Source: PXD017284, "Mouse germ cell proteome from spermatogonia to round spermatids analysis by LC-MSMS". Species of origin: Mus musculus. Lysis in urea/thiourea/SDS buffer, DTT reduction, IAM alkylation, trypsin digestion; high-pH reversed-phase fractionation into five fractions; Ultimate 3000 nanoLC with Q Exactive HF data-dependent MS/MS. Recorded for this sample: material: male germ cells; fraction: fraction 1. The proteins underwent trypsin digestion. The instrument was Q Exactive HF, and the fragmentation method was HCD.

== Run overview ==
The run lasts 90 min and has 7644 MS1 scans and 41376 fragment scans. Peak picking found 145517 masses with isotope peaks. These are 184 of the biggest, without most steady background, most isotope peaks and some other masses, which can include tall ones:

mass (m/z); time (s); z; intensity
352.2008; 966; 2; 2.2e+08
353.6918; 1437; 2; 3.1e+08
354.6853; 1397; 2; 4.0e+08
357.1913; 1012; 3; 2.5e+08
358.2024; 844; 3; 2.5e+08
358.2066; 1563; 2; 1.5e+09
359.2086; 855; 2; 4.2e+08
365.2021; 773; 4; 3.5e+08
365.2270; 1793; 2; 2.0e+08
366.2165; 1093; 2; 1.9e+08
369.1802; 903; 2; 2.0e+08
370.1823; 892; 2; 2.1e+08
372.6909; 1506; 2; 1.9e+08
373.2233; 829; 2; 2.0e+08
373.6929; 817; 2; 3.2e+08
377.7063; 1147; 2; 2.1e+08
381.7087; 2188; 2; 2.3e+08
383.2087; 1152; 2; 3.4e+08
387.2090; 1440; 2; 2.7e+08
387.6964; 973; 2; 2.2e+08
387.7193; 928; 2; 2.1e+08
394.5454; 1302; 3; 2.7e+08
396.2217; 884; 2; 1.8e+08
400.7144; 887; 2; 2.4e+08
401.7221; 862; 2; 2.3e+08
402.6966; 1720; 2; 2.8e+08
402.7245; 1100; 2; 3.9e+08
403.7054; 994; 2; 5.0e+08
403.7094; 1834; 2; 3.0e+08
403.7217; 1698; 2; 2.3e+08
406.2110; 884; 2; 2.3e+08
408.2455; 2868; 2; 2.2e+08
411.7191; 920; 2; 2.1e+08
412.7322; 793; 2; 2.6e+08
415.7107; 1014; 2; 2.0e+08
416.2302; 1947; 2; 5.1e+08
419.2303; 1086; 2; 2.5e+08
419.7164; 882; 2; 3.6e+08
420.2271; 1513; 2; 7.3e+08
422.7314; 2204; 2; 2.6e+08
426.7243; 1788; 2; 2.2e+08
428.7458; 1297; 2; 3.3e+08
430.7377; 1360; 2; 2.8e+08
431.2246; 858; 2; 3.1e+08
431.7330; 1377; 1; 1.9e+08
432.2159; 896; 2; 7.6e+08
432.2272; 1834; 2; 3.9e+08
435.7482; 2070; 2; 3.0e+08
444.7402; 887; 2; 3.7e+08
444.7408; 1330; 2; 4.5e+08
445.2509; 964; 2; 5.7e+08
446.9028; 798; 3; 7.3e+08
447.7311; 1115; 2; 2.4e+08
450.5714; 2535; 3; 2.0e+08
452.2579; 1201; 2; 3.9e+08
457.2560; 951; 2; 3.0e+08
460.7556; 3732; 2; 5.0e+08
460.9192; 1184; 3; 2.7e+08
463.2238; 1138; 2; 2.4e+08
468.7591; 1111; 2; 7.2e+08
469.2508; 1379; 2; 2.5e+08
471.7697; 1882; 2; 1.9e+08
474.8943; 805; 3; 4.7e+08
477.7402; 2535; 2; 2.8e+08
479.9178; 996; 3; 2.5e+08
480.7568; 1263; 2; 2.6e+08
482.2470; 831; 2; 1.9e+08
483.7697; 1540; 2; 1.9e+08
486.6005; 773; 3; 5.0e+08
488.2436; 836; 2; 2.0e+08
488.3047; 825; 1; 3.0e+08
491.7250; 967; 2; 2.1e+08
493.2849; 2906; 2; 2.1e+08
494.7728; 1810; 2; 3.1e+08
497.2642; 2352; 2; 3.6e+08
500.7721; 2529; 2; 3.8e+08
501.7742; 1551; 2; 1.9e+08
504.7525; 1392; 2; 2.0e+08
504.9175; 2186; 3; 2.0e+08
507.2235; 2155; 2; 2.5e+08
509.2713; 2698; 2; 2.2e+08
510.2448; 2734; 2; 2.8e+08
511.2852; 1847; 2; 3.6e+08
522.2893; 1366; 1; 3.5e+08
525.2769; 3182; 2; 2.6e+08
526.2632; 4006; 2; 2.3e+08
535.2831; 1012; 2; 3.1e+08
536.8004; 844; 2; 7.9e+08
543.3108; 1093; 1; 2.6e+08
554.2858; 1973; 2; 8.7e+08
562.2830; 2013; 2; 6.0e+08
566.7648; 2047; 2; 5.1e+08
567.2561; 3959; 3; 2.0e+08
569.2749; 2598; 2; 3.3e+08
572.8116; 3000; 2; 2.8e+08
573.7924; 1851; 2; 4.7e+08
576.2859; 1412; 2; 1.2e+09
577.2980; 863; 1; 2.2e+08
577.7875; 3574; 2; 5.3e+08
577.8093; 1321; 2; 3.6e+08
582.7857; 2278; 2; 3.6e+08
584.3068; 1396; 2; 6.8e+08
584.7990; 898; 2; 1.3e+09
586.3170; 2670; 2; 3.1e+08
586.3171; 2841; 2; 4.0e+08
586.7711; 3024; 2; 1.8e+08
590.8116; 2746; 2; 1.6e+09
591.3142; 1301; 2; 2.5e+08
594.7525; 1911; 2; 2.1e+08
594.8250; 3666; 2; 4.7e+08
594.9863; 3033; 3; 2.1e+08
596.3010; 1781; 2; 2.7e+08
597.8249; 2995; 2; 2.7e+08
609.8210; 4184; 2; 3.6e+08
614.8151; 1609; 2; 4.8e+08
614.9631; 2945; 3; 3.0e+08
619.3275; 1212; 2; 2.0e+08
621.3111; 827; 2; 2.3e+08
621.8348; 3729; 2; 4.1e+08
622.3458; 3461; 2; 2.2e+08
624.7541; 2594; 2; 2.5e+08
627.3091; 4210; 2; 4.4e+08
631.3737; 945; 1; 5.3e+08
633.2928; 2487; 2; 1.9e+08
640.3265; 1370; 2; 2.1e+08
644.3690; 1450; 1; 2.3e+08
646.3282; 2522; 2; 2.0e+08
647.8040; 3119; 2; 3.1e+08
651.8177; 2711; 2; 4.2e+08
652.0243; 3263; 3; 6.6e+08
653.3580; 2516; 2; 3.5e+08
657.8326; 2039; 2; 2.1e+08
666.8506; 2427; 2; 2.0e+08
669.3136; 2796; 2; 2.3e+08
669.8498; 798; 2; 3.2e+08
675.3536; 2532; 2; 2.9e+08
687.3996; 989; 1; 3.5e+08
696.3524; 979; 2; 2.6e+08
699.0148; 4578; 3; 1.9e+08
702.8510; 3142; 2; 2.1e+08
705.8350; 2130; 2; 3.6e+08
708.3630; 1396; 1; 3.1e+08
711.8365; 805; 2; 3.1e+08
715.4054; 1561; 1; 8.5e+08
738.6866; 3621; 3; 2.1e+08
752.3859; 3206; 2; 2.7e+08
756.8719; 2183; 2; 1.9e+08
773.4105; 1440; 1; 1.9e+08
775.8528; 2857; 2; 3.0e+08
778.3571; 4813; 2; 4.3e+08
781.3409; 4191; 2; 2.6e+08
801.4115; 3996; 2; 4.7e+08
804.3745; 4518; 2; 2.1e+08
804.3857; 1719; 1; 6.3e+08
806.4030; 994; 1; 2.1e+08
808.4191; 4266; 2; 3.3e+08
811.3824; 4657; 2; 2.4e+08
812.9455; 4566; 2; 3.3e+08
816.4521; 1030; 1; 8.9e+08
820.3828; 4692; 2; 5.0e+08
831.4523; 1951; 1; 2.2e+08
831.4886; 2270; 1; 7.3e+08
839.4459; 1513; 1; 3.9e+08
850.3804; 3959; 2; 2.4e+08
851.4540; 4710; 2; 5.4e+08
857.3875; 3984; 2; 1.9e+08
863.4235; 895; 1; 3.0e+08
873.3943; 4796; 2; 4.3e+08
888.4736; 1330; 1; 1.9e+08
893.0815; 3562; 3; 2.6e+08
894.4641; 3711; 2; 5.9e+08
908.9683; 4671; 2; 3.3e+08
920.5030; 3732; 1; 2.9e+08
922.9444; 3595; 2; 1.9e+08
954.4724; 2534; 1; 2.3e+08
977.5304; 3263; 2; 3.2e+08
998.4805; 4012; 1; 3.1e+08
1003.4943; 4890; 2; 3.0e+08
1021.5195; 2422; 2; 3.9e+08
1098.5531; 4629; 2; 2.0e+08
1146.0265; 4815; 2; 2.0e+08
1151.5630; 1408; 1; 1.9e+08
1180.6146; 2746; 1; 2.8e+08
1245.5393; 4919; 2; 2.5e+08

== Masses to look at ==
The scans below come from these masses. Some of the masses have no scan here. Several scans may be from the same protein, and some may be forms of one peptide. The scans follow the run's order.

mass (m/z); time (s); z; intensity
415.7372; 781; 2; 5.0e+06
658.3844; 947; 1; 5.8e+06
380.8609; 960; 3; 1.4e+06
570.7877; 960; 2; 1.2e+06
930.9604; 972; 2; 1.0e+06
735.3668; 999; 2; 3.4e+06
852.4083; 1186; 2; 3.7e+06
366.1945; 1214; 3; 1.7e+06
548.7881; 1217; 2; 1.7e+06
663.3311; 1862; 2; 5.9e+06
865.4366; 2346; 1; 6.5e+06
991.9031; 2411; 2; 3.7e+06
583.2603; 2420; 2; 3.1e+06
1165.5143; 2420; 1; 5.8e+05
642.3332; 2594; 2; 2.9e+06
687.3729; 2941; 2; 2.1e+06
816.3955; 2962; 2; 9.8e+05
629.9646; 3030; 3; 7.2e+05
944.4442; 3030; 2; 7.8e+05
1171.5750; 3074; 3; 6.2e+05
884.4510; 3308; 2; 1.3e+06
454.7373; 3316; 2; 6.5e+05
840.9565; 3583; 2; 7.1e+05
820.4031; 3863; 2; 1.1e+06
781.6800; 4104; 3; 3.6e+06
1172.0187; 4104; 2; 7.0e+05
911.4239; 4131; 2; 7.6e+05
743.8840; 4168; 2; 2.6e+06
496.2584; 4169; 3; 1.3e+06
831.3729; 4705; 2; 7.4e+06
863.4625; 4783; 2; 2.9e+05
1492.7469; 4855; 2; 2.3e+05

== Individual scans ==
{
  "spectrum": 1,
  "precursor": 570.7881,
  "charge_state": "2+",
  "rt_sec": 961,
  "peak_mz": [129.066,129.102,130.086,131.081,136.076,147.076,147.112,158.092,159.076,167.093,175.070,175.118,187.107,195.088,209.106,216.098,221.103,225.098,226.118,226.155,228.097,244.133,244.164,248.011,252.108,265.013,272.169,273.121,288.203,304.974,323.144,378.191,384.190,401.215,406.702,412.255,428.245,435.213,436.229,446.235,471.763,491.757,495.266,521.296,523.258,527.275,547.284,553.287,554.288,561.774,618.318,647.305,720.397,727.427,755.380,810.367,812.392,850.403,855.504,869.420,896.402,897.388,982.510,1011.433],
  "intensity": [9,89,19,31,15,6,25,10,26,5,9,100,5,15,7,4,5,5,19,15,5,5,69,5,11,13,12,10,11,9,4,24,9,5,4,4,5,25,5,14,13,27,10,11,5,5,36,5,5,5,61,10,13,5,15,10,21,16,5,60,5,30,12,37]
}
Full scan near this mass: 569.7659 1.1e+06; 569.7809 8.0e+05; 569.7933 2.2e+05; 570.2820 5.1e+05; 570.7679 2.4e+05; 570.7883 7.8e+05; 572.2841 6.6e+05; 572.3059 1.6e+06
Fragment matches: {"175.118": "y1+ +R", "446.235": "y4+ +GVD", "547.284": "y5+ +T", "618.318": "y6+ +A", "755.380": "y7+ +H", "378.191": "y7++", "812.392": "y8+ +G", "406.702": "y8++", "869.420": "y9+ +G", "435.213": "y9++", "982.510": "y10+ +L", "491.757": "y10++", "527.275": "y11++ +A", "159.076": "b2+ +SA", "523.258": "b6+", "158.092": "y1-NH3+", "273.121": "y2-NH3+", "131.081": "a2+", "244.164": "a3+", "495.266": "a6+", "167.093": "internal-GH-CO", "195.088": "internal-GH", "252.108": "internal-GGH", "323.144": "internal-GGHA"}
ID: SALGGHATGVDR
Estimated probability: 0.99
Alternative assignments: none
Protein: SEC23-interacting protein (Sec23ip, Q6NZC7)

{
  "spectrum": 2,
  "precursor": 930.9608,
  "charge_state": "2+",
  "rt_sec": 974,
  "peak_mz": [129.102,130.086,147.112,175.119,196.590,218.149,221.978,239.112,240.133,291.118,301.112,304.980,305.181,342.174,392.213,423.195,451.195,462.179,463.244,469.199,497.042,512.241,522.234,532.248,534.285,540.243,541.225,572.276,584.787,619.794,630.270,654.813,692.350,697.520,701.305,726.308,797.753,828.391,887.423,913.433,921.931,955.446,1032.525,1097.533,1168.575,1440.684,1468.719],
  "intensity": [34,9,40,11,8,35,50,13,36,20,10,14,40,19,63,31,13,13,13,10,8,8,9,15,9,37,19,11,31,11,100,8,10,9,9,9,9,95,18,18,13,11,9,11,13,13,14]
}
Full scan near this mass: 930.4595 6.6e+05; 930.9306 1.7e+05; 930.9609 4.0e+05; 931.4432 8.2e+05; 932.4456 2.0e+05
Fragment matches: {"147.112": "y1+ +K", "218.149": "y2+ +A", "305.181": "y3+ +S", "392.213": "y4+ +S", "463.244": "y5+ +A", "534.285": "y6+ +A", "692.350": "y8+ +SA", "1032.525": "y12+", "572.276": "b5+", "828.391": "b8+ +GAQ", "1097.533": "b11+ +PTA", "1168.575": "b12+ +A", "584.787": "b12++", "1468.719": "b16+", "129.102": "y1-H2O+", "130.086": "y1-NH3+", "619.794": "b13-NH3++", "654.813": "b14-H2O++"}
ID: REQASGAQPTAASAAASSAK isolated at M+1
Estimated probability: 0.99
Alternative assignments: none
Protein: Protein Jumonji (Jarid2, Q62315)

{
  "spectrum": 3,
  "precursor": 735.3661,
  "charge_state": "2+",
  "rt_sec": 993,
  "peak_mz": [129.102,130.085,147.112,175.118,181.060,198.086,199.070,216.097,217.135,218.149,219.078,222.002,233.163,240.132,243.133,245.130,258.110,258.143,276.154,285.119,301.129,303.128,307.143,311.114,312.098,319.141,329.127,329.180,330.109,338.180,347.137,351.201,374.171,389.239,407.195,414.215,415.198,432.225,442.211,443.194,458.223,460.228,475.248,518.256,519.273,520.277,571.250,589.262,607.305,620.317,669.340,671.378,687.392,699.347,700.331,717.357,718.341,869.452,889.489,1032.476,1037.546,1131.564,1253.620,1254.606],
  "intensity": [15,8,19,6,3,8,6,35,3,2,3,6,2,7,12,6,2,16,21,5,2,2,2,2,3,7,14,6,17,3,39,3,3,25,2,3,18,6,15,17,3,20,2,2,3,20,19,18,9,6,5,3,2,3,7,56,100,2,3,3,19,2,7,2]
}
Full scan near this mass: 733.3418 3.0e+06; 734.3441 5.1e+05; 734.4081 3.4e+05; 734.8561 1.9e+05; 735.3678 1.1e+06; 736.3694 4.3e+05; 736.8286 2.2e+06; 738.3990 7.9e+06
Fragment matches: {"175.118": "y1+ +R", "669.340": "y6+", "869.452": "y8+ +SI", "1037.546": "y10+ +PA", "519.273": "y10++", "1253.620": "y12+ +SE", "216.097": "b2+ +SQ", "303.128": "b3+ +S", "198.086": "b2-H2O+", "199.070": "b2-NH3+", "285.119": "b3-H2O+"}
ID: SQSEPASIQTHAGR isolated at M+1
Estimated probability: 0.55
Alternative assignments: none
Protein: Tudor domain-containing protein 5 (Tdrd5, Q5VCS6), if the peptide is right

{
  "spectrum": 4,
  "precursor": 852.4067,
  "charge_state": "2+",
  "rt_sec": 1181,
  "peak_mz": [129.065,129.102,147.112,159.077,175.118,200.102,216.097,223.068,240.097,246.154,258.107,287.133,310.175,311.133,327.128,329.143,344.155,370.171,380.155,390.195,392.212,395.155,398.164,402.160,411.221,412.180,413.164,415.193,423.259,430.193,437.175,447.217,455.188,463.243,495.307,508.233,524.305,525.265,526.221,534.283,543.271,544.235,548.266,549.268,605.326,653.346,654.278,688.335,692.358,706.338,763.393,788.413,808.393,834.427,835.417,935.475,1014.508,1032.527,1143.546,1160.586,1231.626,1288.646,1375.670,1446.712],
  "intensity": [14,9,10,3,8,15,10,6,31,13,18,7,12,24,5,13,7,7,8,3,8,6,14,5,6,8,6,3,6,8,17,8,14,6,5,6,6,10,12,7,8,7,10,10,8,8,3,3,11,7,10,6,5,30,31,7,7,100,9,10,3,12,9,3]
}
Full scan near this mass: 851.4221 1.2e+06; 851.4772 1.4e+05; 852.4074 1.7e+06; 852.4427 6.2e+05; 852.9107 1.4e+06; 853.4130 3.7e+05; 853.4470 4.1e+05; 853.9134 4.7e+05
Fragment matches: {"147.112": "y1+ +K", "392.212": "y4+ +SSA", "463.243": "y5+ +A", "534.283": "y6+ +A", "605.326": "y7+ +A", "692.358": "y8+ +S", "763.393": "y9+ +A", "834.427": "y10+ +A", "935.475": "y11+ +T", "1032.527": "y12+ +P", "1160.586": "y13+ +Q", "1231.626": "y14+ +A", "1288.646": "y15+ +G", "1375.670": "y16+ +S", "688.335": "y16++", "1446.712": "y17+ +A", "258.107": "b2+ +EQ", "329.143": "b3+ +A", "544.235": "b6+ +SGA", "129.102": "y1-H2O+", "1014.508": "y12-H2O+", "1143.546": "y13-NH3+", "240.097": "b2-H2O+", "311.133": "b3-H2O+", "398.164": "b4-H2O+", "455.188": "b5-H2O+", "526.221": "b6-H2O+", "654.278": "b7-H2O+", "129.065": "internal-GA", "159.077": "internal-AS", "200.102": "internal-QA", "216.097": "internal-ASG", "287.133": "internal-QAS", "344.155": "internal-QASG"}
ID: EQASGAQPTAASAAASSAK
Estimated probability: 0.99
Alternative assignments: none
Protein: Protein Jumonji (Jarid2, Q62315)

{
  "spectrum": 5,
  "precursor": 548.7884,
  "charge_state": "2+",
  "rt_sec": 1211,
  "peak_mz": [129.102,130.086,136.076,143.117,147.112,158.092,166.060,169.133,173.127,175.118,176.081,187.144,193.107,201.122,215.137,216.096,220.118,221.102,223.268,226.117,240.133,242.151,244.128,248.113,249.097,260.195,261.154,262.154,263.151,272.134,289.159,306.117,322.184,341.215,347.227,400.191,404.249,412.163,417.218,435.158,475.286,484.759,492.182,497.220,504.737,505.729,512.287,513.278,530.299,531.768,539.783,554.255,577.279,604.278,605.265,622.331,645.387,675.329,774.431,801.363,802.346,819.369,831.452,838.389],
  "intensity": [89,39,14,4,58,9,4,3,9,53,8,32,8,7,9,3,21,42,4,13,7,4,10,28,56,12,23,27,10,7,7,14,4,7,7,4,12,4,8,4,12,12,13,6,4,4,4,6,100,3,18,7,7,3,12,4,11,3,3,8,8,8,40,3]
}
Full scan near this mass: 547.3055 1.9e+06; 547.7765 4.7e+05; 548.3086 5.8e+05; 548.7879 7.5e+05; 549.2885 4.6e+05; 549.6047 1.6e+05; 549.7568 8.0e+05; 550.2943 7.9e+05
Fragment matches: {"147.112": "y1+ +K", "260.195": "y2+ +L", "347.227": "y3+ +S", "404.249": "y4+ +G", "475.286": "y5+ +A", "645.387": "y7+ +GL", "774.431": "y8+ +E", "831.452": "y9+ +G", "484.759": "y10++ +H", "129.102": "y1-H2O+", "130.086": "y1-NH3+", "248.113": "b2-H2O+", "249.097": "b2-NH3+", "306.117": "b3-NH3+", "435.158": "b4-NH3+", "492.182": "b5-NH3+", "604.278": "b6-H2O+", "605.265": "b6-NH3+", "819.369": "b9-H2O+", "539.783": "prec-H2O++", "216.096": "internal-AGS"}
ID: QHGEGLAGSLK
Estimated probability: 0.99
Alternative assignments: none
Protein: Protein Jumonji (Jarid2, Q62315)

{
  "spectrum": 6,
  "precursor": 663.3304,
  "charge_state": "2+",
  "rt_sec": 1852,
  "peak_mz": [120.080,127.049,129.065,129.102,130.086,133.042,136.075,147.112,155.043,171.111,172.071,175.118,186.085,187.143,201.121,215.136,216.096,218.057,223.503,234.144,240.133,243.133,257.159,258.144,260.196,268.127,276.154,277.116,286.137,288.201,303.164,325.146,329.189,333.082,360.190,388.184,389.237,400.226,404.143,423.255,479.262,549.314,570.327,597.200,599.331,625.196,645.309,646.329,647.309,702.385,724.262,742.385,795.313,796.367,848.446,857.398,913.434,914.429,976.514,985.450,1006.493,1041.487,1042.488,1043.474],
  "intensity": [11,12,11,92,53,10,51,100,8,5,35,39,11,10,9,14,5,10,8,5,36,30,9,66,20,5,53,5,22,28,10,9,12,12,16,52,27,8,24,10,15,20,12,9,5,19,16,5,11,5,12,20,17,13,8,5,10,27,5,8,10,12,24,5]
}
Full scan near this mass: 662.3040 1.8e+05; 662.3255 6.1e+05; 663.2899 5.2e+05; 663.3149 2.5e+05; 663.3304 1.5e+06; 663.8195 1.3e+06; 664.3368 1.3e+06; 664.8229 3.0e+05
Fragment matches: {"175.118": "y1+ +R", "329.189": "y3+ +GP", "570.327": "y5+ +LQ", "742.385": "y7+ +GN[Deamidated]", "913.434": "y9+ +GN", "1041.487": "y11+ +GA", "172.071": "b2+ +GN", "155.043": "b2-NH3+", "268.127": "b3-NH3+", "325.146": "b4-NH3+", "257.159": "a3+"}
ID: GNLGAGNGN[Deamidated]LQGPR
Estimated probability: 0.50
Alternative assignments: GNLGAGN[Deamidated]GNLQGPR, 0.05
Same sequence; the site is what is uncertain.
Protein: Matrin-3 (Matr3, Q8K310), if the peptide is right

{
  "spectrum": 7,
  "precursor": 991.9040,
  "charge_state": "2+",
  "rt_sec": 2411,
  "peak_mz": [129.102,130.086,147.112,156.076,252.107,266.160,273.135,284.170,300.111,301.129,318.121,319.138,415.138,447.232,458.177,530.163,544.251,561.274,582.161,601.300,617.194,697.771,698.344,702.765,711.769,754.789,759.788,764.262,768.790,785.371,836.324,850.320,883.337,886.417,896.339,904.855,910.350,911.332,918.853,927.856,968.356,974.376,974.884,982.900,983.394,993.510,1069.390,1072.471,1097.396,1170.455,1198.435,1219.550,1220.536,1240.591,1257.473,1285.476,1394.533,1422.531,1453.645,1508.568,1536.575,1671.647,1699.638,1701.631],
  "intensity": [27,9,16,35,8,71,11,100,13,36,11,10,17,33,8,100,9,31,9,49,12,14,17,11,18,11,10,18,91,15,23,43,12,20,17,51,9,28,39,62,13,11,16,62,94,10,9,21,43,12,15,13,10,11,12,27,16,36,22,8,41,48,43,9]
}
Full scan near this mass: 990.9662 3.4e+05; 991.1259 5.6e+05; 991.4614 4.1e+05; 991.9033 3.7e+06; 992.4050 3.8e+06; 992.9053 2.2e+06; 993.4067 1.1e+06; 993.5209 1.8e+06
Fragment matches: {"147.112": "y1+ +K", "284.170": "y2+ +H", "447.232": "y3+ +Y", "561.274": "y4+ +N", "785.371": "y6+ +SH", "886.417": "y7+ +T", "1072.471": "y9+ +GE", "1219.550": "y10+ +F", "1453.645": "y12+ +SF", "300.111": "b2+ +C[Pyro-carbamidomethyl]R", "415.138": "b3+ +D", "530.163": "b4+ +D", "617.194": "b5+ +S", "764.262": "b6+ +F", "911.332": "b7+ +F", "968.356": "b8+ +G", "1097.396": "b9+ +E", "1198.435": "b10+ +T", "1285.476": "b11+ +S", "1422.531": "b12+ +H", "711.769": "b12++", "1536.575": "b13+ +N", "768.790": "b13++", "1699.638": "b14+ +Y", "850.320": "b14++", "918.853": "b15++ +H", "129.102": "y1-H2O+", "130.086": "y1-NH3+", "266.160": "y2-H2O+", "544.251": "y4-NH3+", "702.765": "b12-H2O++", "759.788": "b13-H2O++", "883.337": "a7+", "1170.455": "a10+", "1257.473": "a11+", "1394.533": "a12+", "1671.647": "a14+", "982.900": "prec-H2O++", "983.394": "prec-NH3++", "252.107": "internal-HN", "273.135": "internal-YH-CO", "301.129": "internal-YH"}
ID: C[Pyro-carbamidomethyl]RDDSFFGETSHNYHK
Estimated probability: 0.75
Alternative assignments: none
Protein: Matrin-3 (Matr3, Q8K310), if the peptide is right

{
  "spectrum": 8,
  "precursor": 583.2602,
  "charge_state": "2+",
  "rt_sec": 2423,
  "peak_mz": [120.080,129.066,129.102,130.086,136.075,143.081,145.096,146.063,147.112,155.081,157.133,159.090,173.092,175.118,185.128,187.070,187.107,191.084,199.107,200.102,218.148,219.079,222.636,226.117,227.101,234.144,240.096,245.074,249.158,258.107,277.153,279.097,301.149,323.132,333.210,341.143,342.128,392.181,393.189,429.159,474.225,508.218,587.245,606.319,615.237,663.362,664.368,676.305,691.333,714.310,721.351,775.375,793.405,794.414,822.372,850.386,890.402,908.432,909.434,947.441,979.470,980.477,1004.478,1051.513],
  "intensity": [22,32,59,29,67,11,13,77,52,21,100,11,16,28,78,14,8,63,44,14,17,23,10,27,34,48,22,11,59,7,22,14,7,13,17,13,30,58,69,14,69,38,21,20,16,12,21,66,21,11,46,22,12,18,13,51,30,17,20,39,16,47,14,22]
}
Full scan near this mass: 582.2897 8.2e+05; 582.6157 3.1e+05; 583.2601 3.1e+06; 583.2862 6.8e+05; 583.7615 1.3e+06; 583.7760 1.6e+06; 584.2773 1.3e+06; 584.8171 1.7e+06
Fragment matches: {"147.112": "y1+ +K", "234.144": "y2+ +S", "333.210": "y3+ +V", "606.319": "y5+ +SW", "721.351": "y6+ +D", "850.386": "y7+ +E", "947.441": "y8+ +P", "474.225": "y8++", "219.079": "b2+ +MS", "129.102": "y1-H2O+", "130.086": "y1-NH3+", "191.084": "a2+", "342.128": "internal-PED", "429.159": "internal-SPED", "615.237": "internal-PEDSW", "714.310": "internal-PEDSWV", "159.090": "Imm-W"}
ID: MSPEDSWVSK
Estimated probability: 0.99
Alternative assignments: none
Protein: Transcription elongation factor SPT4-A (Supt4h1a, P63271) (or a close relative)

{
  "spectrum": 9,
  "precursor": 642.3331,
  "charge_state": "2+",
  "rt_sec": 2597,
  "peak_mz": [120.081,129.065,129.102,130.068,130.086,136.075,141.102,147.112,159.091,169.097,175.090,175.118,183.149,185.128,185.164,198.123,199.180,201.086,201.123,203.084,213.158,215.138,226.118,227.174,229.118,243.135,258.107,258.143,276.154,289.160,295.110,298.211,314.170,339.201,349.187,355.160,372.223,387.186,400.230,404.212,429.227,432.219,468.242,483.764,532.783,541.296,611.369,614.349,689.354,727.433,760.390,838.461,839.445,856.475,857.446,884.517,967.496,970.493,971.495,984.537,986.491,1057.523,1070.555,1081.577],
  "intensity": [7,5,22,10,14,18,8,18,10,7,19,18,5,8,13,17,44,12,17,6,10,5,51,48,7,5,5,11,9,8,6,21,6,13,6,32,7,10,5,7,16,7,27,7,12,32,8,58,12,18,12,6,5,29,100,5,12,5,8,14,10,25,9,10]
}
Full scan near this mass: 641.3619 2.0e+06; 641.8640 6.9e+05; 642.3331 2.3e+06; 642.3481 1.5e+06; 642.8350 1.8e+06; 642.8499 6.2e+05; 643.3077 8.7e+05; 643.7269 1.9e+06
Fragment matches: {"147.112": "y1+ +K", "276.154": "y2+ +E", "404.212": "y3+ +Q", "614.349": "y5+ +PL", "727.433": "y6+ +L", "856.475": "y7+ +E", "984.537": "y8+ +Q", "1081.577": "y9+ +P", "541.296": "y9++", "203.084": "b2+ +MA", "129.102": "y1-H2O+", "130.086": "y1-NH3+", "258.143": "y2-H2O+", "387.186": "y3-NH3+", "838.461": "y7-H2O+", "839.445": "y7-NH3+", "483.764": "y8-H2O++", "532.783": "y9-NH3++", "175.090": "a2+", "339.201": "internal-PLQ", "355.160": "internal-PQE", "468.242": "internal-PQEL"}
ID: MAPQELPLQEK
Estimated probability: 0.99
Alternative assignments: none
Protein: DNA repair protein XRCC4 (Xrcc4, Q924T3)
Looks chimeric with: LLAEPAGSLAGER (2+, m/z 642.35): y1+ 175.118, b2+ 227.174, b3+ 298.211, y4+ 432.219, y7+ 689.354, y8+ 760.390, y9+ 857.446, y10+ 986.491, y11+ 1057.523

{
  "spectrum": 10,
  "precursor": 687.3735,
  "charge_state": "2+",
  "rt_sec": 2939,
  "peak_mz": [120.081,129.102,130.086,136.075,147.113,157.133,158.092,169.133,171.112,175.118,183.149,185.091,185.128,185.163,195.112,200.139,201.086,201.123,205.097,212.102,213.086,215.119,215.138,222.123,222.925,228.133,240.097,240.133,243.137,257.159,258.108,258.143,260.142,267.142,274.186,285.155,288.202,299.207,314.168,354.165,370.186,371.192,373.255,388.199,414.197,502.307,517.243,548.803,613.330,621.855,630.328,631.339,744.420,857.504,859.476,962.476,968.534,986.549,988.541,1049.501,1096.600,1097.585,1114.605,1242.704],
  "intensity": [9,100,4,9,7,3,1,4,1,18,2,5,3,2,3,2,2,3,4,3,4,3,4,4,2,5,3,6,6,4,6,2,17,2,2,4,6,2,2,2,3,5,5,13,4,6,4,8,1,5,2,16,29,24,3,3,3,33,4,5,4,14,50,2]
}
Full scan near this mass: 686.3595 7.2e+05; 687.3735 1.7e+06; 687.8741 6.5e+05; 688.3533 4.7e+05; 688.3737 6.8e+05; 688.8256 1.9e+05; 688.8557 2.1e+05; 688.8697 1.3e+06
Fragment matches: {"175.118": "y1+ +R", "274.186": "y2+ +V", "373.255": "y3+ +V", "631.339": "y5+ +EE", "744.420": "y6+ +L", "857.504": "y7+ +I", "986.549": "y8+ +E", "1114.605": "y9+ +Q", "1242.704": "y10+ +K", "621.855": "y10++", "260.142": "b2+ +MK", "388.199": "b3+ +Q", "517.243": "b4+ +E", "630.328": "b5+ +I", "158.092": "y1-NH3+", "257.159": "y2-NH3+", "613.330": "y5-H2O+", "968.534": "y8-H2O+", "1096.600": "y9-H2O+", "1097.585": "y9-NH3+", "548.803": "y9-H2O++", "370.186": "b3-H2O+", "240.097": "internal-QE-H2O", "258.108": "internal-QE", "371.192": "internal-QEI"}
ID: MKQEILEEVVR
Estimated probability: 0.99
Alternative assignments: none
Protein: Ena/VASP-like protein (Evl, P70429)

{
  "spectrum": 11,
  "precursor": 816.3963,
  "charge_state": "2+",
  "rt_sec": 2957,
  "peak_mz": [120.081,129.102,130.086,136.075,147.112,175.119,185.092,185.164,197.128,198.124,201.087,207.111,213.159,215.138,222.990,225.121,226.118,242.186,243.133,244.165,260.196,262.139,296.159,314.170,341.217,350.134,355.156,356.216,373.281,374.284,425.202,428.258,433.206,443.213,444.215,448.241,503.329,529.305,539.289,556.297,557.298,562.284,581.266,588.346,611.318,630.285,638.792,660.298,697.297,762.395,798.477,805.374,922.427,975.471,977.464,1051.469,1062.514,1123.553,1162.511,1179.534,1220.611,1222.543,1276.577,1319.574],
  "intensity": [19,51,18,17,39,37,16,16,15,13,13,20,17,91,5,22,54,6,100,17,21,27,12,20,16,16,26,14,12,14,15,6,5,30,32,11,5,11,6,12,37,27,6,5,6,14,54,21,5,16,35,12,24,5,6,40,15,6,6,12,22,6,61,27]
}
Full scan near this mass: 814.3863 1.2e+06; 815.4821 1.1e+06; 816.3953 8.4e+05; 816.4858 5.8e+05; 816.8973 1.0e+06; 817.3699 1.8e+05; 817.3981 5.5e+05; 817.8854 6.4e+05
Fragment matches: {"147.112": "y1+ +K", "262.139": "y2+ +D", "448.241": "y4+ +SV", "562.284": "y5+ +N", "762.395": "y7+ +SI", "922.427": "y8+ +C[Carbamidomethyl]", "1051.469": "y9+ +E", "1179.534": "y10+ +Q", "1276.577": "y11+ +P", "638.792": "y11++", "243.133": "b2+ +EL", "356.216": "b3+ +L", "129.102": "y1-H2O+", "130.086": "y1-NH3+", "1162.511": "y10-NH3+", "581.266": "y10-H2O++", "630.285": "y11-NH3++", "225.121": "b2-H2O+", "215.138": "a2+", "198.124": "internal-PQ-CO", "226.118": "internal-PQ"}
ID: ELLPQEC[Carbamidomethyl]SINSVDK
Estimated probability: 0.99
Alternative assignments: none
Protein: tRNA (cytidine(32)/guanosine(34)-2'-O)-methyltransferase (Ftsj1, Q8CBC7)

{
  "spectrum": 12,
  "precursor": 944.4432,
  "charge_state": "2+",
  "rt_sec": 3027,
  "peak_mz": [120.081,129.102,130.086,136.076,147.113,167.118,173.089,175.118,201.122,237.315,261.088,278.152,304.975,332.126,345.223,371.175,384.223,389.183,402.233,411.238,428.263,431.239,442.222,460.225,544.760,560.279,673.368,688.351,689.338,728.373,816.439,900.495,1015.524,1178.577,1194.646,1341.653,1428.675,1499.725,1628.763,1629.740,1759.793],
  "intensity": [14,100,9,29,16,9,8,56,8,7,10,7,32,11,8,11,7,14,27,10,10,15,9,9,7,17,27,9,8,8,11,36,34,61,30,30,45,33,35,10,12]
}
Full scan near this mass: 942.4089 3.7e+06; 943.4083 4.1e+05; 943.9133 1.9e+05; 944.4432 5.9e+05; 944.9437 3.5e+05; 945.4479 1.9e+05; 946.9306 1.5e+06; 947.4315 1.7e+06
Fragment matches: {"175.118": "y1+ +R", "431.239": "y3+ +QQ", "560.279": "y4+ +E", "673.368": "y5+ +I", "900.495": "y7+ +NI", "1015.524": "y8+ +D", "1178.577": "y9+ +Y", "1341.653": "y10+ +Y", "1428.675": "y11+ +S", "1499.725": "y12+ +A", "1628.763": "y13+ +E", "1759.793": "y14+ +M", "389.183": "b3+ +KME", "460.225": "b4+ +A", "371.175": "b3-H2O+", "442.222": "b4-H2O+", "136.076": "Imm-Y"}
ID: KMEASYYDNIIEQQR
Estimated probability: 0.99
Alternative assignments: none
Protein: Dedicator of cytokinesis protein 3 (Dock3, Q8CIQ7)

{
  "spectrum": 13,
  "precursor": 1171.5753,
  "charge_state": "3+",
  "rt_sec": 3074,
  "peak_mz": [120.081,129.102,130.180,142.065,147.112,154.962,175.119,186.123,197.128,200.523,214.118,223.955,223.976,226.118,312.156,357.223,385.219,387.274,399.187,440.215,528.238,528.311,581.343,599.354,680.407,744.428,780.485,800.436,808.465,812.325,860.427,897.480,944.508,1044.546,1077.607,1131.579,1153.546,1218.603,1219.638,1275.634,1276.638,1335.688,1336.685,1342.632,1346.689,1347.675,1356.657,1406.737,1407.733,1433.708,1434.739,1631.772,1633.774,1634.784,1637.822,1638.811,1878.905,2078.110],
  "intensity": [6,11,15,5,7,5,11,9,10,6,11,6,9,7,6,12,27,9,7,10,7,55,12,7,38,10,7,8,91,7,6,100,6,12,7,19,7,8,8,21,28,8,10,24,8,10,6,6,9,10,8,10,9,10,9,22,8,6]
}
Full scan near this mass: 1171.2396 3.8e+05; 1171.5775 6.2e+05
Fragment matches: {"147.112": "y1+ +K", "528.311": "y5+", "599.354": "y6+ +A", "800.436": "y9+ +GGS", "897.480": "y10+ +P", "1044.546": "y11+ +F", "1131.579": "y12+ +S", "1218.603": "y13+ +S", "1275.634": "y14+ +G", "1346.689": "y15+ +A", "1433.708": "y16+ +S", "385.219": "b3+ +REV", "581.343": "b5+ +PV", "680.407": "b6+ +V", "808.465": "b7+ +Q", "1077.607": "b10+ +PTA", "1335.688": "b12+ +EE", "1406.737": "b13+ +A", "1637.822": "b16+ +GSS", "129.102": "y1-H2O+", "1342.632": "y29-H2O++", "357.223": "a3+", "197.128": "internal-VP", "226.118": "internal-QP", "312.156": "internal-PVD", "399.187": "internal-PTAE", "440.215": "internal-PVDQ", "120.081": "Imm-F", "1276.638": "y14+ isotope", "1336.685": "b12+ isotope", "1407.733": "b13+ isotope"}
ID: REVPVVQPTAEEAGSSPVDQSAGSSFPGGSAPQGVK isolated at M+3
Estimated probability: 0.99
Alternative assignments: none
Protein: MAGE family member B1 (Mageb1, Q60761)

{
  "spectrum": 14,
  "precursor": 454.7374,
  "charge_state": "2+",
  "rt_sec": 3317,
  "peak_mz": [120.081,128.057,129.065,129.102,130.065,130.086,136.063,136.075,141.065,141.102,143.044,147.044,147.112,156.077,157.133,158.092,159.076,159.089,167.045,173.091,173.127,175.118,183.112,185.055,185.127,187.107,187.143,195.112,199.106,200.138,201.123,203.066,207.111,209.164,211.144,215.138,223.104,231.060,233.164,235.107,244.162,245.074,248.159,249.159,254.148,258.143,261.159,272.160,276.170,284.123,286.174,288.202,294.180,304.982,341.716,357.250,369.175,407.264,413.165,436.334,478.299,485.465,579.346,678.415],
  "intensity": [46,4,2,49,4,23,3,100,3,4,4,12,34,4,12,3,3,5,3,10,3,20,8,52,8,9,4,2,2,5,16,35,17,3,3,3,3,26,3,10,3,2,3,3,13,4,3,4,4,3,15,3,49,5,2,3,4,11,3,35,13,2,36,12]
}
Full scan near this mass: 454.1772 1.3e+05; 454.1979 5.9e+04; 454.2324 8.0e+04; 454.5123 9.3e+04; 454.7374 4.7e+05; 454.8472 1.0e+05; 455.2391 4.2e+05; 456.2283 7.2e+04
Fragment matches: {"147.112": "y1+ +K", "294.180": "y2+ +F", "407.264": "y3+ +I", "478.299": "y4+ +A", "579.346": "y5+ +T", "678.415": "y6+ +V", "231.060": "b2+ +DD", "129.102": "y1-H2O+", "130.086": "y1-NH3+", "276.170": "y2-H2O+", "413.165": "b4-H2O+", "203.066": "a2+", "254.148": "internal-VTA-H2O", "272.160": "internal-VTA", "286.174": "internal-TAI", "120.081": "Imm-F"}
ID: DDVTAIFK
Estimated probability: 0.99
Alternative assignments: none
Protein: Hamartin (Tsc1, Q9EP53)

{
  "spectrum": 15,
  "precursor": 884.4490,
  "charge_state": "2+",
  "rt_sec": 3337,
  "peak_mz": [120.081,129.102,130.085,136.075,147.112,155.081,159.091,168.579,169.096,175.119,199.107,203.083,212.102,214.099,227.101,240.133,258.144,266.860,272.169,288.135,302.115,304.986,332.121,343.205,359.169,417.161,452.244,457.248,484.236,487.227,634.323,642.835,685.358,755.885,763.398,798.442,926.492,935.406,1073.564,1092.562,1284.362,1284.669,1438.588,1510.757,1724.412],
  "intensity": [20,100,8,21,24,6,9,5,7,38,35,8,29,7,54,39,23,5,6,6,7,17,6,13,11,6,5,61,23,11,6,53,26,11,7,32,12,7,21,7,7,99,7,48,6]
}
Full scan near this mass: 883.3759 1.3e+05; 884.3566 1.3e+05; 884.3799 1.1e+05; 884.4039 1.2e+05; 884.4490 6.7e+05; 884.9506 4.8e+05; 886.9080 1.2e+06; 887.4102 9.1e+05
Fragment matches: {"175.119": "y1+ +R", "343.205": "y3+ +PA", "457.248": "y4+ +N", "685.358": "y6+ +LD", "798.442": "y7+ +L", "926.492": "y8+ +Q", "1073.564": "y9+ +F", "1284.669": "y11+ +PN", "642.835": "y11++", "1510.757": "y13+ +PE", "755.885": "y13++", "258.144": "b2+ +KE", "484.236": "b4+ +PE", "634.323": "y11-NH3++", "240.133": "b2-H2O+", "169.096": "internal-PA", "199.107": "internal-EP-CO", "212.102": "internal-PN", "227.101": "internal-EP", "359.169": "internal-PNF", "487.227": "internal-PNFQ", "120.081": "Imm-F"}
ID: KEPEPNFQLLDNPAR
Estimated probability: 0.99
Alternative assignments: none
Protein: 26S proteasome non-ATPase regulatory subunit 1 (Psmd1, Q3TXS7)

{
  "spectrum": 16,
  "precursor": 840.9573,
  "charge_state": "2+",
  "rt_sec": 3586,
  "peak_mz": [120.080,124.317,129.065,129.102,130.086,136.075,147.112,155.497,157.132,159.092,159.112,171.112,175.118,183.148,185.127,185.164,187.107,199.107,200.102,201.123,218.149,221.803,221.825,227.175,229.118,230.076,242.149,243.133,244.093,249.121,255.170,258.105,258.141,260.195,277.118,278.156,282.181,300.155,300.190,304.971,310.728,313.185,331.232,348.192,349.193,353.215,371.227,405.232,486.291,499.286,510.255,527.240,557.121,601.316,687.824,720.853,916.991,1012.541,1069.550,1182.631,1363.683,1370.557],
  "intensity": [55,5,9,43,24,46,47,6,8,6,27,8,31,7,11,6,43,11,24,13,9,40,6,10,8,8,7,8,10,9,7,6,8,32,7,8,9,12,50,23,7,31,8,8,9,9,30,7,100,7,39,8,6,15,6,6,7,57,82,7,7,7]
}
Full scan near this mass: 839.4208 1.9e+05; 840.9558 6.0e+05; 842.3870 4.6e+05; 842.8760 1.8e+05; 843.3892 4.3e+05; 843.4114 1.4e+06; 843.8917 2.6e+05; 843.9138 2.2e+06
Fragment matches: {"147.112": "y1+ +K", "260.195": "y2+ +L", "486.291": "y4+ +PE", "601.316": "y5+ +D", "1069.550": "y11+", "1182.631": "y12+ +I", "187.107": "b2+ +SV", "300.190": "b3+ +I", "371.227": "b4+ +A", "499.286": "b5+ +Q", "129.102": "y1-H2O+", "130.086": "y1-NH3+", "282.181": "b3-H2O+", "353.215": "b4-H2O+", "159.112": "a2+", "157.132": "internal-IA-CO", "171.112": "internal-IG", "185.127": "internal-IA", "200.102": "internal-AQ", "201.123": "internal-TV", "242.149": "internal-QI", "243.133": "internal-EL", "313.185": "internal-IAQ", "527.240": "internal-PGGTVD"}
ID: SVIAQIGPGGTVDPELK
Estimated probability: 0.99
Alternative assignments: none
Protein: Tudor domain-containing protein 5 (Tdrd5, Q5VCS6)

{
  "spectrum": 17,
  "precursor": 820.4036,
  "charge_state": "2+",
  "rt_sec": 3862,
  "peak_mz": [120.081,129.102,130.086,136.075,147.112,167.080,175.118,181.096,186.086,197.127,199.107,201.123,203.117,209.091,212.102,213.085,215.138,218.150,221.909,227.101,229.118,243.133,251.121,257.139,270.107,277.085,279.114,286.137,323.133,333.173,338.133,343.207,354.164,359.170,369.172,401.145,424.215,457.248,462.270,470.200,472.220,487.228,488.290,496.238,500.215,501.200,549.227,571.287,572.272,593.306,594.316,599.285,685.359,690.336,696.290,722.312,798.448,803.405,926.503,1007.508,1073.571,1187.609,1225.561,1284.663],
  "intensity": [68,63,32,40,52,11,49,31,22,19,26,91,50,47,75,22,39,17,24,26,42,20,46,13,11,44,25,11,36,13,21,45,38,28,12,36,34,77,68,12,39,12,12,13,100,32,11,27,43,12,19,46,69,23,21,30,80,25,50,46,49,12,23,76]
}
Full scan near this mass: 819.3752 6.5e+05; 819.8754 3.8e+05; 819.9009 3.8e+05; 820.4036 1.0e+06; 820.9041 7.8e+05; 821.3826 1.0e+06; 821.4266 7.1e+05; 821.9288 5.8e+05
Relative to scan 15, the neutral mass is about 128.09 Da lighter. Recurring here: that scan's y1+, y3+, y4+, y6+, y7+, y8+, y9+ and y11+.
Fragment matches: {"175.118": "y1+ +R", "343.207": "y3+ +PA", "457.248": "y4+ +N", "572.272": "y5+ +D", "685.359": "y6+ +L", "798.448": "y7+ +L", "926.503": "y8+ +Q", "1073.571": "y9+ +F", "1187.609": "y10+ +N", "594.316": "y10++", "1284.663": "y11+ +P", "227.101": "b2+ +EP", "209.091": "b2-H2O+", "338.133": "b3-H2O+", "549.227": "b5-H2O+", "696.290": "b6-H2O+", "199.107": "a2+", "359.170": "internal-PNF", "487.228": "internal-PNFQ", "120.081": "Imm-F"}
ID: EPEPNFQLLDNPAR
Estimated probability: 0.99
Alternative assignments: none
Protein: 26S proteasome non-ATPase regulatory subunit 1 (Psmd1, Q3TXS7)

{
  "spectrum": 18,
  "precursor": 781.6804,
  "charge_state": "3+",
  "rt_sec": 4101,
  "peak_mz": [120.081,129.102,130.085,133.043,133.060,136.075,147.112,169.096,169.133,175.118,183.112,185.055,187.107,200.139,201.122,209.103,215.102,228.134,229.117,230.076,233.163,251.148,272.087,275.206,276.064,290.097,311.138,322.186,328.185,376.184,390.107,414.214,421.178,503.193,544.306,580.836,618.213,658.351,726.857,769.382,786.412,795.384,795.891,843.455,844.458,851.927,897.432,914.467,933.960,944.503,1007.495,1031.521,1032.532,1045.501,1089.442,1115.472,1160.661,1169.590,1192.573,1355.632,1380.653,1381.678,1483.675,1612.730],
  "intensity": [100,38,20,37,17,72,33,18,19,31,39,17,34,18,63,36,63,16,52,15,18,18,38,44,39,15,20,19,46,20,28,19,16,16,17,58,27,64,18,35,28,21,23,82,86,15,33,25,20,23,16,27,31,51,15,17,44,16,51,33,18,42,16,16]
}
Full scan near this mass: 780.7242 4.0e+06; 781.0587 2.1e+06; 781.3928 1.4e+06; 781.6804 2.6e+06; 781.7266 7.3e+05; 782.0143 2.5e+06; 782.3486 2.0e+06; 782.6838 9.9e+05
Fragment matches: {"147.112": "y1+ +K", "275.206": "y2+ +K", "544.306": "y5+ +GPD", "658.351": "y7+ +GG", "786.412": "y8+ +Q", "914.467": "y9+ +Q", "1045.501": "y10+ +M", "1192.573": "y11+ +F", "1355.632": "y12+ +Y", "1483.675": "y13+ +Q", "1612.730": "y14+ +E", "1115.472": "y19++", "229.117": "b2+ +ID", "618.213": "b5+ +C[Carbamidomethyl]DN", "129.102": "y1-H2O+", "130.085": "y1-NH3+", "187.107": "y3-NH3++", "769.382": "y8-NH3+", "897.432": "y9-NH3+", "201.122": "a2+", "200.139": "internal-NL-CO", "228.134": "internal-NL", "230.076": "internal-DN", "276.064": "internal-DC[Carbamidomethyl]", "311.138": "internal-YF", "390.107": "internal-C[Carbamidomethyl]DN", "503.193": "internal-C[Carbamidomethyl]DNL", "120.081": "Imm-F", "133.043": "Imm-C(cam)", "136.075": "Imm-Y"}
ID: IDC[Carbamidomethyl]DNLEQYFMQQGGGPDKK
Estimated probability: 0.99
Alternative assignments: none
Protein: ATP-dependent RNA helicase DDX1 (Ddx1, Q91VR5)

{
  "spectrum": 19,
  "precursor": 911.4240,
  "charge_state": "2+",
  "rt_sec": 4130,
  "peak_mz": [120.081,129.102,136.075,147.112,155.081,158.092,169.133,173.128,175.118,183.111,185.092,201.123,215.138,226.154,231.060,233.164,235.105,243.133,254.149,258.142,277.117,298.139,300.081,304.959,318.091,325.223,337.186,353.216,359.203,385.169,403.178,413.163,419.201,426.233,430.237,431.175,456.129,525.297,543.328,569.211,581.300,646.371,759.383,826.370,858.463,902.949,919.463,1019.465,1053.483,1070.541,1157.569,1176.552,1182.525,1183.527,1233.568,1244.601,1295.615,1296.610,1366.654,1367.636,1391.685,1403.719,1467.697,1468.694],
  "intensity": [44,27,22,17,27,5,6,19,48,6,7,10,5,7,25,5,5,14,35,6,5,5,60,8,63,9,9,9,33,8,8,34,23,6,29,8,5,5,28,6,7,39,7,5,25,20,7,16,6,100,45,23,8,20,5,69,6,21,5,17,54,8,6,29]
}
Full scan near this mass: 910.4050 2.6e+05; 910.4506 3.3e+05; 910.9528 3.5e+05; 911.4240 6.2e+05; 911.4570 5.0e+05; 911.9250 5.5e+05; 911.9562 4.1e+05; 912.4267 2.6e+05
Fragment matches: {"175.118": "y1+ +R", "359.203": "y3+ +PS", "430.237": "y4+ +A", "543.328": "y5+ +I", "858.463": "y8+ +VTD", "1070.541": "y10+ +PD", "1157.569": "y11+ +S", "1244.601": "y12+ +S", "1391.685": "y13+ +F", "231.060": "b2+ +DD", "318.091": "b3+ +S", "431.175": "b4+ +I", "158.092": "y1-NH3+", "300.081": "b3-H2O+", "413.163": "b4-H2O+", "403.178": "a4+", "173.128": "internal-SI-CO", "183.111": "internal-SI-H2O", "185.092": "internal-SP", "201.123": "internal-SI", "235.105": "internal-FS", "120.081": "Imm-F"}
ID: DDSIFSSPDVTDIAPSR
Estimated probability: 0.99
Alternative assignments: none
Protein: DNA repair protein XRCC4 (Xrcc4, Q924T3)

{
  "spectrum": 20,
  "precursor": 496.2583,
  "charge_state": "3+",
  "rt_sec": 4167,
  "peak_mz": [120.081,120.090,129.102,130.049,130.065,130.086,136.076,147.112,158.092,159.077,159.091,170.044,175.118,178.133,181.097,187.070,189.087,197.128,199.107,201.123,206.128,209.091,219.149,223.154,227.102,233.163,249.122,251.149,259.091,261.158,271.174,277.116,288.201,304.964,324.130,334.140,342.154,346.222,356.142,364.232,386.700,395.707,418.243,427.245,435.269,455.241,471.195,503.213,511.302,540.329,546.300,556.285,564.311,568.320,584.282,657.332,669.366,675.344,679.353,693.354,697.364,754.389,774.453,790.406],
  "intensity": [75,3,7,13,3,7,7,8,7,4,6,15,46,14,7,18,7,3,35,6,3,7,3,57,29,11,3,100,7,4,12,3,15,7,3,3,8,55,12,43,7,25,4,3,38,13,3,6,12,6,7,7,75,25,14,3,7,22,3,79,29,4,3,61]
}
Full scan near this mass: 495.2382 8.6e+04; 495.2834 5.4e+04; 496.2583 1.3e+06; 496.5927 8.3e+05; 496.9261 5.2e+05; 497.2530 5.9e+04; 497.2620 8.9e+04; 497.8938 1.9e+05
Fragment matches: {"175.118": "y1+ +R", "288.201": "y2+ +I", "435.269": "y3+ +F", "564.311": "y4+ +E", "693.354": "y5+ +E", "790.406": "y6+ +P", "395.707": "y6++", "251.149": "b2+ +HL", "364.232": "b3+ +I", "511.302": "b4+ +F", "568.320": "b5+ +G", "697.364": "b6+ +E", "158.092": "y1-NH3+", "271.174": "y2-NH3+", "418.243": "y3-NH3+", "546.300": "y4-H2O+", "675.344": "y5-H2O+", "386.700": "y6-H2O++", "346.222": "b3-H2O+", "679.353": "b6-H2O+", "223.154": "a2+", "540.329": "a5+", "669.366": "a6+", "159.077": "internal-GE-CO", "187.070": "internal-GE", "199.107": "internal-EP-CO", "209.091": "internal-EP-H2O", "227.102": "internal-EP", "233.163": "internal-IF-CO", "249.122": "internal-EF-CO", "259.091": "internal-EE", "261.158": "internal-IF", "277.116": "internal-EF", "334.140": "internal-FGE", "356.142": "internal-EPE", "503.213": "internal-PEEF", "120.081": "Imm-F"}
ID: HLIFGEPEEFIR
Estimated probability: 0.99
Alternative assignments: none
Protein: MAGE family member B1 (Mageb1, Q60761)

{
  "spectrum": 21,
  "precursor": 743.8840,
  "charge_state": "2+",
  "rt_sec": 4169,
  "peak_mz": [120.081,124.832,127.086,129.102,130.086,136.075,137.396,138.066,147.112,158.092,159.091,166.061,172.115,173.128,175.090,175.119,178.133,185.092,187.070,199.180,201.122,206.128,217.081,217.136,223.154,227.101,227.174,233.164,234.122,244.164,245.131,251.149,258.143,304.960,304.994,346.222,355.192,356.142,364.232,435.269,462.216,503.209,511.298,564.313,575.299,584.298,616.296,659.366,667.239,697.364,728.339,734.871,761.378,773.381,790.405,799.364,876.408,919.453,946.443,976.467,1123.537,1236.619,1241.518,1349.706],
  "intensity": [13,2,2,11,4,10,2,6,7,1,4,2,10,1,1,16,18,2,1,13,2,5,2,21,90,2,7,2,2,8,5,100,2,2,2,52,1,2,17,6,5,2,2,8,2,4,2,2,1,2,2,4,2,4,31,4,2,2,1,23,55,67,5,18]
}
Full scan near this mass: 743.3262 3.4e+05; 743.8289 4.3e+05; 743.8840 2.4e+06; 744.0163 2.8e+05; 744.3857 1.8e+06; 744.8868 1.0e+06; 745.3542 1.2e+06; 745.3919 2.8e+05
The same neutral mass as scan 20, in a different charge state and at about the same time. Recurring here: that scan's b2+, b3+, b4+, b6+, y1+, y3+, y4+ and y6+.
Fragment matches: {"175.119": "y1+ +R", "435.269": "y3+ +FI", "564.313": "y4+ +E", "790.405": "y6+ +PE", "919.453": "y7+ +E", "976.467": "y8+ +G", "1123.537": "y9+ +F", "1236.619": "y10+ +I", "1349.706": "y11+ +L", "251.149": "b2+ +HL", "364.232": "b3+ +I", "511.298": "b4+ +F", "697.364": "b6+ +GE", "158.092": "y1-NH3+", "773.381": "y6-NH3+", "346.222": "b3-H2O+", "223.154": "a2+", "187.070": "internal-GE", "199.180": "internal-LI-CO", "227.101": "internal-EP", "227.174": "internal-LI", "356.142": "internal-EPE", "503.209": "internal-PEEF", "616.296": "internal-PEEFI", "120.081": "Imm-F"}
ID: HLIFGEPEEFIR
Estimated probability: 0.99
Alternative assignments: none
Protein: MAGE family member B1 (Mageb1, Q60761)

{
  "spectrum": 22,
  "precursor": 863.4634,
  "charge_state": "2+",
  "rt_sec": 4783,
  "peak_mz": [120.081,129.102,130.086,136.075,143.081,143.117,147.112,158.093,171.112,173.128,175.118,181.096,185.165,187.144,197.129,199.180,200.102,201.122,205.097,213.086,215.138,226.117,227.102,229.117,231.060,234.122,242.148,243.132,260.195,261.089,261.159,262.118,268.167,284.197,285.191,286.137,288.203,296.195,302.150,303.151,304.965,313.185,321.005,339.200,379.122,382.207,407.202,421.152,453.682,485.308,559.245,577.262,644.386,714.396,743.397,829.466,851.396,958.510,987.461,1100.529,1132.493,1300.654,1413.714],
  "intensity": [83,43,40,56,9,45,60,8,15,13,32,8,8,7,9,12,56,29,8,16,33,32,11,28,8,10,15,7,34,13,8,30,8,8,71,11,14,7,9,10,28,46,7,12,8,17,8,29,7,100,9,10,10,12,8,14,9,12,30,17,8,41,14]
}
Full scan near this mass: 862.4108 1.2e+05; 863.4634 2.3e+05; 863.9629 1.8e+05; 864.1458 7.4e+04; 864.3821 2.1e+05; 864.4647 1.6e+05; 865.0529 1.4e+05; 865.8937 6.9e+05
Fragment matches: {"147.112": "y1+ +K", "260.195": "y2+ +L", "485.308": "y4+ +PQ", "743.397": "y6+ +EE", "987.461": "y8+ +DE", "1100.529": "y9+ +L", "1300.654": "y11+ +SL", "143.081": "b2+ +AA", "200.102": "b3+ +G", "313.185": "b4+ +I", "129.102": "y1-H2O+", "130.086": "y1-NH3+", "285.191": "a4+", "242.148": "internal-AGI", "284.197": "internal-GII", "339.200": "internal-PQL"}
ID: AAGIISLLDEEEPQLK
Estimated probability: 0.99
Alternative assignments: none
Protein: 26S proteasome non-ATPase regulatory subunit 1 (Psmd1, Q3TXS7)

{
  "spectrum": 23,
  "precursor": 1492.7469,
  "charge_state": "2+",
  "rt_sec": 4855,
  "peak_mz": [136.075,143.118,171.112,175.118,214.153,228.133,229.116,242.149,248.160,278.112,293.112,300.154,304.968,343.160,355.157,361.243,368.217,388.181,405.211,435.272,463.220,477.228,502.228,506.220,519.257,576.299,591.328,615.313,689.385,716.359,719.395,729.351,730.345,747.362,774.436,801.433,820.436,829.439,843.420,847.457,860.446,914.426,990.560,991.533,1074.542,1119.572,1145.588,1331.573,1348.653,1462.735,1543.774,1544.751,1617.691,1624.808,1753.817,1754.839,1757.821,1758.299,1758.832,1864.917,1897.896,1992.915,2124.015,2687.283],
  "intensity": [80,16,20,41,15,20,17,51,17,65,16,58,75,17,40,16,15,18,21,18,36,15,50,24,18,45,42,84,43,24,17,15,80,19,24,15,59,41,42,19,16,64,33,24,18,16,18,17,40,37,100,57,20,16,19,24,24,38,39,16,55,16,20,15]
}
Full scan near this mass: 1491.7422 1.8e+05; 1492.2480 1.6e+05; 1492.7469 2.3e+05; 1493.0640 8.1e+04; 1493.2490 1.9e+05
Fragment matches: {"248.160": "y2+ +TK", "361.243": "y3+ +L", "591.328": "y5+ +TE", "719.395": "y6+ +Q", "820.436": "y7+ +T", "990.560": "y9+ +GL", "1119.572": "y10+ +E", "1348.653": "y12+ +ND", "1624.808": "y14+ +YI", "1753.817": "y15+ +E", "242.149": "b2+ +QL", "405.211": "b3+ +Y", "519.257": "b4+ +N", "747.362": "b6+ +LD", "860.446": "b7+ +I", "1992.915": "b16+", "1864.917": "y16-NH3+", "388.181": "b3-NH3+", "502.228": "b4-NH3+", "615.313": "b5-NH3+", "729.351": "b6-H2O+", "730.345": "b6-NH3+", "843.420": "b7-NH3+", "214.153": "a2+", "300.154": "internal-EGL", "343.160": "internal-NLD", "506.220": "internal-YNLD", "136.075": "Imm-Y"}
ID: QLYNLDIIQQEYINDEGLTQTELTK isolated at M+2
Estimated probability: 0.85
Alternative assignments: QLYNLDIIQ[Deamidated]QEYINDEGLTQTELTK isolated at M+1, 0.05; QLYNLDIIQQ[Deamidated]EYINDEGLTQTELTK isolated at M+1, 0.05
A deamidated peptide is hard to tell from a heavier isotope of the unmodified one.
Protein: WD repeat-containing protein 75 (Wdr75, Q3U821)

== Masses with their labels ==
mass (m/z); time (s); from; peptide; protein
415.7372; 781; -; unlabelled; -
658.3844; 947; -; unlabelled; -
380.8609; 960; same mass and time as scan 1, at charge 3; SALGGHATGVDR; Sec23ip
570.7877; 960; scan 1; SALGGHATGVDR; Sec23ip
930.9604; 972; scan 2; REQASGAQPTAASAAASSAK isolated at M+1; Jarid2
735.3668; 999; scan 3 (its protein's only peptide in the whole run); SQSEPASIQTHAGR isolated at M+1 (uncertain); Tdrd5, if the peptide is right (rests on one peptide)
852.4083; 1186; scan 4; EQASGAQPTAASAAASSAK; Jarid2
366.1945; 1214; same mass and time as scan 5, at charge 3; QHGEGLAGSLK; Jarid2
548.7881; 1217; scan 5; QHGEGLAGSLK; Jarid2
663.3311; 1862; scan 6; GNLGAGNGN[Deamidated]LQGPR (uncertain); Matr3, if the peptide is right
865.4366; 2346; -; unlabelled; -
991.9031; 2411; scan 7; C[Pyro-carbamidomethyl]RDDSFFGETSHNYHK (uncertain); Matr3, if the peptide is right
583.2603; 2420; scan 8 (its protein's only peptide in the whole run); MSPEDSWVSK; Supt4h1a (or a close relative) (rests on one peptide)
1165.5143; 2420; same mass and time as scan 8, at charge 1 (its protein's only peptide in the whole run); MSPEDSWVSK; Supt4h1a (or a close relative) (rests on one peptide)
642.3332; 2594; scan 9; MAPQELPLQEK; Xrcc4
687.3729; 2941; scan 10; MKQEILEEVVR; Evl
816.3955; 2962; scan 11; ELLPQEC[Carbamidomethyl]SINSVDK; Ftsj1
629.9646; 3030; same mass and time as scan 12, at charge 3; KMEASYYDNIIEQQR; Dock3
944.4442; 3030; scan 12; KMEASYYDNIIEQQR; Dock3
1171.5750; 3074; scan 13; REVPVVQPTAEEAGSSPVDQSAGSSFPGGSAPQGVK isolated at M+3; Mageb1
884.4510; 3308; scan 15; KEPEPNFQLLDNPAR; Psmd1
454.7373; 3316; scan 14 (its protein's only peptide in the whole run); DDVTAIFK; Tsc1 (rests on one peptide)
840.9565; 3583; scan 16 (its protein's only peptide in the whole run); SVIAQIGPGGTVDPELK; Tdrd5 (rests on one peptide)
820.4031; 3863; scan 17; EPEPNFQLLDNPAR; Psmd1
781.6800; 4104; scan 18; IDC[Carbamidomethyl]DNLEQYFMQQGGGPDKK; Ddx1
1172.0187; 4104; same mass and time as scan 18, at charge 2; IDC[Carbamidomethyl]DNLEQYFMQQGGGPDKK; Ddx1
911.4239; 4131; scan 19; DDSIFSSPDVTDIAPSR; Xrcc4
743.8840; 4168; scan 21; HLIFGEPEEFIR; Mageb1
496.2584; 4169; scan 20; HLIFGEPEEFIR; Mageb1
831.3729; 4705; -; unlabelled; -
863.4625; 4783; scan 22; AAGIISLLDEEEPQLK; Psmd1
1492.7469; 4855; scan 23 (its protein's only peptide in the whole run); QLYNLDIIQQEYINDEGLTQTELTK isolated at M+2; Wdr75 (rests on one peptide)

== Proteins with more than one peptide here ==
- Scans 2, 4 and 5: 3 peptides of Protein Jumonji (Jarid2, Q62315). These scans cover residues 47-57 and 262-281 of its 1234 residues.
- Scans 9 and 19: 2 peptides of DNA repair protein XRCC4 (Xrcc4, Q924T3). These scans cover residues 248-264 and 280-290 of its 326 residues.
- Scans 13, 20 and 21: 2 peptides of MAGE family member B1 (Mageb1, Q60761). These scans cover residues 70-105 and 279-290 of its 380 residues.
- Scans 15, 17 and 22: 3 peptides of 26S proteasome non-ATPase regulatory subunit 1 (Psmd1, Q3TXS7). These scans cover residues 5-20 and 869-883 of its 953 residues.